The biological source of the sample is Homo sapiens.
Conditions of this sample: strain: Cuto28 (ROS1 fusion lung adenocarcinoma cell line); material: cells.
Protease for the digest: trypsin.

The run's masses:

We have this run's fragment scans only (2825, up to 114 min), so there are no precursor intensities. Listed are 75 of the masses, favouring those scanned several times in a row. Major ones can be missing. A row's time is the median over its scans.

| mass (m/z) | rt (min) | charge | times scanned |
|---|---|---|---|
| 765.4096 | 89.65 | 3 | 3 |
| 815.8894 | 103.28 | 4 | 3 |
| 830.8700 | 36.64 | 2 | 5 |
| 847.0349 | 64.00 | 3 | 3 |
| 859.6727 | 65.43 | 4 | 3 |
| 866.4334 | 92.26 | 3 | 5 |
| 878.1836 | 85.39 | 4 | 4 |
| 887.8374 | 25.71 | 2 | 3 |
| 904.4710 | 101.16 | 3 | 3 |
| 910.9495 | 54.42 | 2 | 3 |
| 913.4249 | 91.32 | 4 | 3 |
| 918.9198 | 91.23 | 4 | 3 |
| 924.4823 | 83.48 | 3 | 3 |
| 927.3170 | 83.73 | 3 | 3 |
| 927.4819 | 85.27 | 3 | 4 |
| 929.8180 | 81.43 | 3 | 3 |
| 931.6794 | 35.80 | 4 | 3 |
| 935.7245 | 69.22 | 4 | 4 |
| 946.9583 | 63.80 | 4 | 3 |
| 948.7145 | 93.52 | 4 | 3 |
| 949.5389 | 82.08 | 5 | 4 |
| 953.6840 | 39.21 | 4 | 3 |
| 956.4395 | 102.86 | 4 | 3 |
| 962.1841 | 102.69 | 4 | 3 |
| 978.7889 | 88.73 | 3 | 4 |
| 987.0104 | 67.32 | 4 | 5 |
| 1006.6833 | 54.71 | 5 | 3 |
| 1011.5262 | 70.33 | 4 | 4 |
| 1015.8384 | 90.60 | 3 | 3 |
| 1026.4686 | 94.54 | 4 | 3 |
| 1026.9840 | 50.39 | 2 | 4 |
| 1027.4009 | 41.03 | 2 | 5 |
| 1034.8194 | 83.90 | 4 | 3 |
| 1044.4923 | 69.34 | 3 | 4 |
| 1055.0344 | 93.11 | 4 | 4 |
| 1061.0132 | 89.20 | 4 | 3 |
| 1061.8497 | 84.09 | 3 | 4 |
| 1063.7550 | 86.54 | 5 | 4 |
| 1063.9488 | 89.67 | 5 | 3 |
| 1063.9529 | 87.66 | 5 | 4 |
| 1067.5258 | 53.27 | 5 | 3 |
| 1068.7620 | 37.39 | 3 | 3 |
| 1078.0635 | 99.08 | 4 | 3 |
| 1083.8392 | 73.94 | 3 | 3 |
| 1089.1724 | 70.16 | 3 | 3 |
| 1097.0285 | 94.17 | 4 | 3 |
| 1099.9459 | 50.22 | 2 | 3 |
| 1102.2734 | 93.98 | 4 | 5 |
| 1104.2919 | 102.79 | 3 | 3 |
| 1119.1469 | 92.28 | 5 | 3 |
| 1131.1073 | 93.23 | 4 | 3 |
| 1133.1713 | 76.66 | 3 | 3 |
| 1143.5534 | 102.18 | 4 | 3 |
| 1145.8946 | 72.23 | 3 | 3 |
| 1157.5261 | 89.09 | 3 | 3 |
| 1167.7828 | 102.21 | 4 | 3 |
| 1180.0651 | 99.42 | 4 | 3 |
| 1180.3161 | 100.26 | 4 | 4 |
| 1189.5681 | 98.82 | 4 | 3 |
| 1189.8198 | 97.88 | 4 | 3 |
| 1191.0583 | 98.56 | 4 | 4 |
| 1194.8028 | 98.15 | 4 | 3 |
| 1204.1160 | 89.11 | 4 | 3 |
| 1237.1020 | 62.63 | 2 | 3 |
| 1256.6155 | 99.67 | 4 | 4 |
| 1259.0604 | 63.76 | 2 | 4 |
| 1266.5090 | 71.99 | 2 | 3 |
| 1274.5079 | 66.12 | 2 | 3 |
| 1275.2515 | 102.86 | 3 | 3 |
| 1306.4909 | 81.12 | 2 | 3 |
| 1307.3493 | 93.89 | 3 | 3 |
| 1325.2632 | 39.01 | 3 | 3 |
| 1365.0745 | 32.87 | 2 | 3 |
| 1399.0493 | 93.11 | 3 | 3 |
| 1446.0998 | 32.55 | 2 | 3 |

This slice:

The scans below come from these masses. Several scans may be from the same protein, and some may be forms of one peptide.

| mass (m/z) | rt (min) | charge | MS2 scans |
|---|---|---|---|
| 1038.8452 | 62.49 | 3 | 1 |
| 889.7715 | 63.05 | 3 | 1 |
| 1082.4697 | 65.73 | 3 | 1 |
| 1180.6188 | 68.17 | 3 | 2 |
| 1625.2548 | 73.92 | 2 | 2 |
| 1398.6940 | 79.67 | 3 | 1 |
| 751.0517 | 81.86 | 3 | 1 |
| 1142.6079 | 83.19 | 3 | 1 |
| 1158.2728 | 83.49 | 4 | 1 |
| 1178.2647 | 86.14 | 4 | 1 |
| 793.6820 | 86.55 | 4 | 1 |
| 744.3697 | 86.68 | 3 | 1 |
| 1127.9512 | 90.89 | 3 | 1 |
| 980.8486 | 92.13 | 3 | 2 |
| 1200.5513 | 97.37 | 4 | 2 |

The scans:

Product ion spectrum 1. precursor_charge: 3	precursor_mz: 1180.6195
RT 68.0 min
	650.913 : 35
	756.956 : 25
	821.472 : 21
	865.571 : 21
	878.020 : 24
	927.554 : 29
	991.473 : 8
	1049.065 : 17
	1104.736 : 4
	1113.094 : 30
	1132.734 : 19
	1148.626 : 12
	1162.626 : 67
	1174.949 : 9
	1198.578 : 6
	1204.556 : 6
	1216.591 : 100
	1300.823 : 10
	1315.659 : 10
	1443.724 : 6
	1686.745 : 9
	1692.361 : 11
Call: [+304.2071]-AGK[+304.2071]PGLPAPDELVY[+79.9663]QVPQSTQEVSGAGR (prob. 90%)
From: Discoidin, CUB and LCCL domain-containing protein 2 (DCBLD2, Q96PD2)
Assigned peaks: b8 2+ 650.913 | b10 2+ 756.956 | b11 2+ 821.472 | b3 865.571 | b12 2+ 878.020 | b13 2+ 927.554 | y10 991.473 | b14 2+ 1049.065 | a6 1104.736 | b15 2+ 1113.094 | b6 1132.734 | b16 2+ 1162.626 | precursor-NH3 3+ 1174.949 | y12-H2O 1198.578 | y22 2+ 1204.556 | y12 1216.591 | b8 1300.823 | y13 1315.659 | y14 1443.724 | y15 1686.745

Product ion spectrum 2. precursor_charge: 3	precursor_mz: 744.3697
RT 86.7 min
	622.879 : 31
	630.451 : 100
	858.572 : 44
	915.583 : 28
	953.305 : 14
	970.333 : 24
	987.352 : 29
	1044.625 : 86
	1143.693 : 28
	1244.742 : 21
Call: [+304.2071]-VLLLDGEVTPY[+79.9663]ANTNNN (prob. 85%)
From: Plasma membrane calcium-transporting ATPase 4 (ATP2B4, P23634)
Assigned peaks: b3 630.451 | b6 915.583 | y8-NH3 970.333 | y8 987.352 | b7 1044.625 | b8 1143.693 | b9 1244.742

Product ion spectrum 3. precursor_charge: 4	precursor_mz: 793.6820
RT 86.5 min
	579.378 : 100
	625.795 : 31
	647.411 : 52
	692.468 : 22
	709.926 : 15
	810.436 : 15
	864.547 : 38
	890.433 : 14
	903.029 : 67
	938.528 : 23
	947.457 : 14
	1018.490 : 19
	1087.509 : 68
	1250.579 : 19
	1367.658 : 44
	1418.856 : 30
Call: [+304.2071]-TAGIY[+79.9663]GASYVPFAAPATATIATLQK[+304.2071] (prob. 90%)
From: RNA-binding protein 47 (RBM47, A0AV96)
Assigned peaks: y2 579.378 | b4 647.411 | y3 692.468 | y11 2+ 709.926 | y5 864.547 | b5 890.433 | y15 2+ 903.029 | b6 947.457 | b7 1018.490 | b8-H2O 1087.509 | b9-H2O 1250.579 | b10 1367.658 | y11 1418.856

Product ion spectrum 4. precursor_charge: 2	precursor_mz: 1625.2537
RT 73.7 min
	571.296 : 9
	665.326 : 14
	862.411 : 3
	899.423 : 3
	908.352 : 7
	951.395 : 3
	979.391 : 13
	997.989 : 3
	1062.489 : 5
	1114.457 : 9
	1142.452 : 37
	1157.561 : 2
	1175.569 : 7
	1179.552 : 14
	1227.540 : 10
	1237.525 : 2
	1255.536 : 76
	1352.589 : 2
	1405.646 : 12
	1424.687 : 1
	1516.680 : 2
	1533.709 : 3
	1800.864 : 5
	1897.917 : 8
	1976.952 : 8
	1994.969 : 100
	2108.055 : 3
Call: [+304.2071]-GGMDY[+79.9663]AYIPPPGLQPEPGYGYAPNQGR (prob. 90%)
From: Lipoma-preferred partner (LPP, Q93052)
Assigned peaks: y5 571.296 | b4 665.326 | y8 862.411 | b5 908.352 | a6 951.395 | b6 979.391 | y19 2+ 997.989 | a7 1114.457 | b7 1142.452 | y11 1179.552 | a8 1227.540 | b8-H2O 1237.525 | b8 1255.536 | b9 1352.589 | y13 1405.646 | y14-NH3 1516.680 | y14 1533.709 | y17 1800.864 | y18 1897.917 | y19-H2O 1976.952 | y19 1994.969 | y20 2108.055

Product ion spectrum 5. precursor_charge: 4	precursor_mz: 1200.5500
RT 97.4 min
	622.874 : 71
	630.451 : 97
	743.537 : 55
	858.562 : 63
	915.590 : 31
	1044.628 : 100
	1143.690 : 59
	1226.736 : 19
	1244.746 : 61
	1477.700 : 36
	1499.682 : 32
Call: [+304.2071]-VLLLDGEVTPY[+79.9663]AN[+0.9840]T[+79.9663]NNNAVDC[+57.0215]NQVQLPQSDSSLQSLETSV isolated at M+1 (prob. 10%) / [+304.2071]-VLLLDGEVTPY[+79.9663]ANT[+79.9663]N[+0.9840]NNAVDC[+57.0215]NQVQLPQSDSSLQSLETSV isolated at M+1 (prob. 10%) / [+304.2071]-VLLLDGEVTPY[+79.9663]ANT[+79.9663]NN[+0.9840]NAVDC[+57.0215]NQVQLPQSDSSLQSLETSV isolated at M+1 (prob. 10%) / [+304.2071]-VLLLDGEVTPY[+79.9663]ANT[+79.9663]NNNAVDC[+57.0215]N[+0.9840]QVQLPQSDSSLQSLETSV isolated at M+1 (prob. 10%)
From: Plasma membrane calcium-transporting ATPase 4 (ATP2B4, P23634), if the peptide is right
Assigned peaks, taking the likeliest candidate: b3 630.451 | b4 743.537 | b5 858.562 | b6 915.590 | b7 1044.628 | b8 1143.690 | b9-H2O 1226.736 | b9 1244.746 | y14 1477.700

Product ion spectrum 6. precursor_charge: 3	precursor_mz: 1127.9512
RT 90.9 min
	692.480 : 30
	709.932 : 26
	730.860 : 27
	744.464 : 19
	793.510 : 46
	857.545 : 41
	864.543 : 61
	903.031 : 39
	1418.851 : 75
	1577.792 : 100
Call: [+304.2071]-IPTAGIY[+79.9663]GASYVPFAAPATATIATLQK[+304.2071] (prob. 35%) / [+304.2071]-IPTAGIYGASY[+79.9663]VPFAAPATATIATLQK[+304.2071] (prob. 25%)
Positional isomers that this scan does not fully resolve.
From: RNA-binding protein 47 (RBM47, A0AV96), if the peptide is right
Assigned peaks, taking the likeliest candidate: y11 2+ 709.932 | b5 744.464 | y4 793.510 | b6 857.545 | y5 864.543 | y15 2+ 903.031 | y11 1418.851 | b12 1577.792

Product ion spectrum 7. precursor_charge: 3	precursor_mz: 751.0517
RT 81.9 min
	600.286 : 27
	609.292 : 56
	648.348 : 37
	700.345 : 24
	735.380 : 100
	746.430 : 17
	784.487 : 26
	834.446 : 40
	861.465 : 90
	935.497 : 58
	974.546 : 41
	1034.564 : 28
Call: [+304.2071]-LSPGSDIY[+79.9663]VTVSSMALAR (prob. 90%)
From: Signal-induced proliferation-associated 1-like protein 1 (SIPA1L1, O43166)
Assigned peaks: y6 648.348 | y7 735.380 | b5 746.430 | y8 834.446 | b6 861.465 | y9 935.497 | b7 974.546 | y10 1034.564

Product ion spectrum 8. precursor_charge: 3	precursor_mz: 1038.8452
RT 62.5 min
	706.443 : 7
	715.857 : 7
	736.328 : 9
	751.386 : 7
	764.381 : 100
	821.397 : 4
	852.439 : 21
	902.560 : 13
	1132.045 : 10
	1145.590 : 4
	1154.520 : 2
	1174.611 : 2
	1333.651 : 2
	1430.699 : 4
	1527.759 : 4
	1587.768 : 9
Call: [+304.2071]-EPGYTPPGAGNQNPPGMY[+79.9663]PVTGPK[+304.2071] (prob. 90%)
From: Lipoma-preferred partner (LPP, Q93052)
Assigned peaks: y4 706.443 | y10 2+ 715.857 | b4 751.386 | y11 2+ 764.381 | y12 2+ 821.397 | b5 852.439 | y6 902.560 | y19 2+ 1132.045 | y7 1145.590 | b9 1174.611 | y9 1333.651 | y10 1430.699 | y11 1527.759 | b13 1587.768

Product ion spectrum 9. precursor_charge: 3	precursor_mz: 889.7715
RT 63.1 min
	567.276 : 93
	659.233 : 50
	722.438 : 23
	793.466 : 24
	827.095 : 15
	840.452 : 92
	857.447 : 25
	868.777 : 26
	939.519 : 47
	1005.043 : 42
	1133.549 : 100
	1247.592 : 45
Call: [+42.0106]-M[+15.9949]DPQEMVVK[+304.2071]NPY[+79.9663]AHISIPR (prob. 85%)
From: Cysteine-rich tail protein 1 (CYSRT1, A8MQ03)
Assigned peaks: y9 2+ 567.276 | b5 659.233 | y7 793.466 | y11 2+ 840.452 | y13 2+ 939.519 | y14 2+ 1005.043 | y9 1133.549 | y10 1247.592

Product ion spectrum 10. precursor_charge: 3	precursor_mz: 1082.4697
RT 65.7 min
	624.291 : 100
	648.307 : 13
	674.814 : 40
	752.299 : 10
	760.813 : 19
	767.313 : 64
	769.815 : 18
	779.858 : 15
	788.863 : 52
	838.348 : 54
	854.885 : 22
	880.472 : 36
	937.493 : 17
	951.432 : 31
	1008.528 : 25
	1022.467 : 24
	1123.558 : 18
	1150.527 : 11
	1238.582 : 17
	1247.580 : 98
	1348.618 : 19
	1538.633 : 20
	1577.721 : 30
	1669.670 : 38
Call: [+304.2071]-SSSSNLGADDGY[+79.9663]MPMTPGAALAGSGSGSC[+57.0215]R (prob. 90%)
From: Insulin receptor substrate 2 (IRS2, Q9Y4H2)
Assigned peaks: y14 2+ 624.291 | y15 2+ 674.814 | y8 767.313 | y17-H2O 2+ 779.858 | y17 2+ 788.863 | y9 838.348 | b6 880.472 | b7 937.493 | y10 951.432 | b8 1008.528 | y11 1022.467 | b9 1123.558 | y13 1150.527 | b10 1238.582 | y14 1247.580 | y15 1348.618 | b12 1538.633 | b13 1669.670

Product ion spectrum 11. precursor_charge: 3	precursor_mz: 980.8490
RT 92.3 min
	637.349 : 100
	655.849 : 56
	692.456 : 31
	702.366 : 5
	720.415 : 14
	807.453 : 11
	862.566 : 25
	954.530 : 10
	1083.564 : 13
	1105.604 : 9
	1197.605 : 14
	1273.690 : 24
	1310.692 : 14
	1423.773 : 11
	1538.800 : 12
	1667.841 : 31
Call: [+304.2071]-SLSQSFENLLDEPAY[+79.9663]GLIQK[+304.2071] (prob. 99%)
From: Isoform 2 of TBC1 domain family member 15 (TBC1D15, Q8TC07-2) (or a close relative)
Assigned peaks: y8 2+ 637.349 | y3 692.456 | b4 720.415 | b5 807.453 | y5 862.566 | b6 954.530 | b7 1083.564 | y6 1105.604 | b8 1197.605 | y8 1273.690 | b9 1310.692 | b10 1423.773 | b11 1538.800 | b12 1667.841

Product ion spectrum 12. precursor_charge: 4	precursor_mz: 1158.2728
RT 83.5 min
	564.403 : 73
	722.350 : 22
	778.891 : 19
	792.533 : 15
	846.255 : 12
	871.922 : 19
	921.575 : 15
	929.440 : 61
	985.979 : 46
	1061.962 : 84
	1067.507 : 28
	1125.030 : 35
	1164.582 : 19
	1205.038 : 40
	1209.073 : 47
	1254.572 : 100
Call: [+304.2071]-SLEELADEHDLGEDIYDC[+57.0215]VPC[+57.0215]EDGGDDIY[+79.9663]EDIIK[+304.2071] (prob. 90%)
From: Guanine nucleotide exchange factor VAV2 (VAV2, P52735)
Assigned peaks: y2 564.403 | b10 2+ 722.350 | b11 2+ 778.891 | b13 2+ 871.922 | b14 2+ 929.440 | b15 2+ 985.979 | y15 2+ 1061.962 | b16 2+ 1067.507 | b17 2+ 1125.030 | y6 1164.582 | b18 2+ 1205.038 | b19 2+ 1254.572

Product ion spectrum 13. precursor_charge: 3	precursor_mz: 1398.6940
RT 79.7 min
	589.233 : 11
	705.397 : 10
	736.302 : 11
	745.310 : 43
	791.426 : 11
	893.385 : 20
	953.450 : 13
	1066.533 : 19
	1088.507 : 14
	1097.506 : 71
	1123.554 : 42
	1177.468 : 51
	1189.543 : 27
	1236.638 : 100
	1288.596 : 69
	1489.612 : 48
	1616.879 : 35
Call: [+304.2071]-ENSGSSSIGIPIAVPTPSPPTIGPAAPGSAPGSQY[+79.9663]GTMTR isolated at M+2 (prob. 80%)
From: Isoform 3 of Abl interactor 1 (ABI1, Q8IZP0-3), if the peptide is right
Assigned peaks: y10 2+ 589.233 | y14-H2O 2+ 736.302 | y14 2+ 745.310 | y18 2+ 893.385 | b7 953.450 | b8 1066.533 | y22-H2O 2+ 1088.507 | y22 2+ 1097.506 | b9 1123.554 | y10 1177.468 | y24 2+ 1189.543 | b10 1236.638 | y26 2+ 1288.596 | y14 1489.612 | b14 1616.879

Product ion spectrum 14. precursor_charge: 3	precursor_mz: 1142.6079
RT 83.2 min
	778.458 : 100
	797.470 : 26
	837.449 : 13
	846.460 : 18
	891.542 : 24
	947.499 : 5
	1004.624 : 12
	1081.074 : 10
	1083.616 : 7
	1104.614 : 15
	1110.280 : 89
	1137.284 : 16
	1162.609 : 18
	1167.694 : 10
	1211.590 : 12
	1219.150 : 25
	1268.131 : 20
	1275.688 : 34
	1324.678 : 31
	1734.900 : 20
Call: [+304.2071]-S[+79.9663]LTETELTK[+304.2071]PNY[+79.9663]LYLLPTEK[+304.2071] (prob. 45%) / [+304.2071]-SLTET[+79.9663]ELTK[+304.2071]PNY[+79.9663]LYLLPTEK[+304.2071] (prob. 20%) / [+304.2071]-SLT[+79.9663]ETELTK[+304.2071]PNY[+79.9663]LYLLPTEK[+304.2071] (prob. 15%) / [+304.2071]-SLTETELT[+79.9663]K[+304.2071]PNY[+79.9663]LYLLPTEK[+304.2071] (prob. 5%)
Positional isomers that this scan does not fully resolve.
From: Oncostatin-M-specific receptor subunit beta (OSMR, Q99650)
Assigned peaks, taking the likeliest candidate: y4 778.458 | b9-H3PO4 2+ 797.470 | b9-H2O 2+ 837.449 | b9 2+ 846.460 | y5 891.542 | b6-H3PO4 947.499 | y6 1004.624 | b13-H3PO4 2+ 1081.074 | b14-H3PO4 2+ 1162.609 | y7 1167.694 | b14 2+ 1211.590 | b15-H3PO4 2+ 1219.150 | b15 2+ 1268.131 | b16-H3PO4 2+ 1275.688 | b16 2+ 1324.678 | y11 1734.900

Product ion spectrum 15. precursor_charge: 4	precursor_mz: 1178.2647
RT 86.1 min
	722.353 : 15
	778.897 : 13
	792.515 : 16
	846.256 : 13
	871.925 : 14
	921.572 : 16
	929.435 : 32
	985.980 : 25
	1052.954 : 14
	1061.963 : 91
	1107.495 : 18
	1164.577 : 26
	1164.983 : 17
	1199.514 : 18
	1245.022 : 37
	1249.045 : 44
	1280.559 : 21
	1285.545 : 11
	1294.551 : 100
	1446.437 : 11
Relative to scan 12, the neutral mass is about 79.97 Da heavier. Shared peaks include that scan's b10 2+, b11 2+, b13 2+, b14 2+, b15 2+, y6 and y15 2+. Shifted by that mass, divided by the ion's charge: that scan's b16 2+ to 1107.495, b18 2+ to 1245.022, b19 2+ to 1294.551.
Call: [+304.2071]-SLEELADEHDLGEDIY[+79.9663]DC[+57.0215]VPC[+57.0215]EDGGDDIY[+79.9663]EDIIK[+304.2071] (prob. 90%)
From: Guanine nucleotide exchange factor VAV2 (VAV2, P52735)
Assigned peaks: b10 2+ 722.353 | b11 2+ 778.897 | y4 792.515 | b13 2+ 871.925 | y5 921.572 | b14 2+ 929.435 | b15 2+ 985.980 | y15-H2O 2+ 1052.954 | y15 2+ 1061.963 | b16 2+ 1107.495 | y6 1164.577 | b18 2+ 1245.022 | y18 2+ 1249.045 | b19-H2O 2+ 1285.545 | b19 2+ 1294.551

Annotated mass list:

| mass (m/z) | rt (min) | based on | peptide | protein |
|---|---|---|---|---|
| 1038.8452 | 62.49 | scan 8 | [+304.2071]-EPGYTPPGAGNQNPPGMY[+79.9663]PVTGPK[+304.2071] | LPP |
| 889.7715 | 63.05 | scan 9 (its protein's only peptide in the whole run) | [+42.0106]-M[+15.9949]DPQEMVVK[+304.2071]NPY[+79.9663]AHISIPR | CYSRT1 (rests on one peptide) |
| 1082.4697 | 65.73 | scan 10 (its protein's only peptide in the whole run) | [+304.2071]-SSSSNLGADDGY[+79.9663]MPMTPGAALAGSGSGSC[+57.0215]R | IRS2 (rests on one peptide) |
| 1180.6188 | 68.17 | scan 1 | [+304.2071]-AGK[+304.2071]PGLPAPDELVY[+79.9663]QVPQSTQEVSGAGR | DCBLD2 |
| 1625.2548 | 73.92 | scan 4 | [+304.2071]-GGMDY[+79.9663]AYIPPPGLQPEPGYGYAPNQGR | LPP |
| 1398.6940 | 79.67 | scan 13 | [+304.2071]-ENSGSSSIGIPIAVPTPSPPTIGPAAPGSAPGSQY[+79.9663]GTMTR isolated at M+2 (uncertain) | ABI1, if the peptide is right |
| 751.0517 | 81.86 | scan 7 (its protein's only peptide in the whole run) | [+304.2071]-LSPGSDIY[+79.9663]VTVSSMALAR | SIPA1L1 (rests on one peptide) |
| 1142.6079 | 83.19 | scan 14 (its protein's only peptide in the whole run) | [+304.2071]-S[+79.9663]LTETELTK[+304.2071]PNY[+79.9663]LYLLPTEK[+304.2071] (site uncertain) | OSMR (rests on one peptide) |
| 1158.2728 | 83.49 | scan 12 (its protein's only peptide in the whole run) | [+304.2071]-SLEELADEHDLGEDIYDC[+57.0215]VPC[+57.0215]EDGGDDIY[+79.9663]EDIIK[+304.2071] | VAV2 (rests on one peptide) |
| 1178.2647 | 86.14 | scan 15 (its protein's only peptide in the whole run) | [+304.2071]-SLEELADEHDLGEDIY[+79.9663]DC[+57.0215]VPC[+57.0215]EDGGDDIY[+79.9663]EDIIK[+304.2071] | VAV2 (rests on one peptide) |
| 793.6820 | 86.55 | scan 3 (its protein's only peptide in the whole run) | [+304.2071]-TAGIY[+79.9663]GASYVPFAAPATATIATLQK[+304.2071] | RBM47 (rests on one peptide) |
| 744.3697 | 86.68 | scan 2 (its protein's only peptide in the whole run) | [+304.2071]-VLLLDGEVTPY[+79.9663]ANTNNN | ATP2B4 (rests on one peptide) |
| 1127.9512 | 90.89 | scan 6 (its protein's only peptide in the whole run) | [+304.2071]-IPTAGIY[+79.9663]GASYVPFAAPATATIATLQK[+304.2071] (only a guess) | RBM47, if the peptide is right (rests on one peptide) |
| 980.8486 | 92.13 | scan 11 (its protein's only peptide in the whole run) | [+304.2071]-SLSQSFENLLDEPAY[+79.9663]GLIQK[+304.2071] | TBC1D15 (or a close relative) (rests on one peptide) |
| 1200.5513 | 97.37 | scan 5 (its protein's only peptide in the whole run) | [+304.2071]-VLLLDGEVTPY[+79.9663]AN[+0.9840]T[+79.9663]NNNAVDC[+57.0215]NQVQLPQSDSSLQSLETSV isolated at M+1 (only a guess) | ATP2B4, if the peptide is right (rests on one peptide) |

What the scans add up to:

- Scans 4 and 8: 2 peptides of Lipoma-preferred partner (LPP, Q93052). These scans cover residues 269-295 and 329-352 of its 612 residues.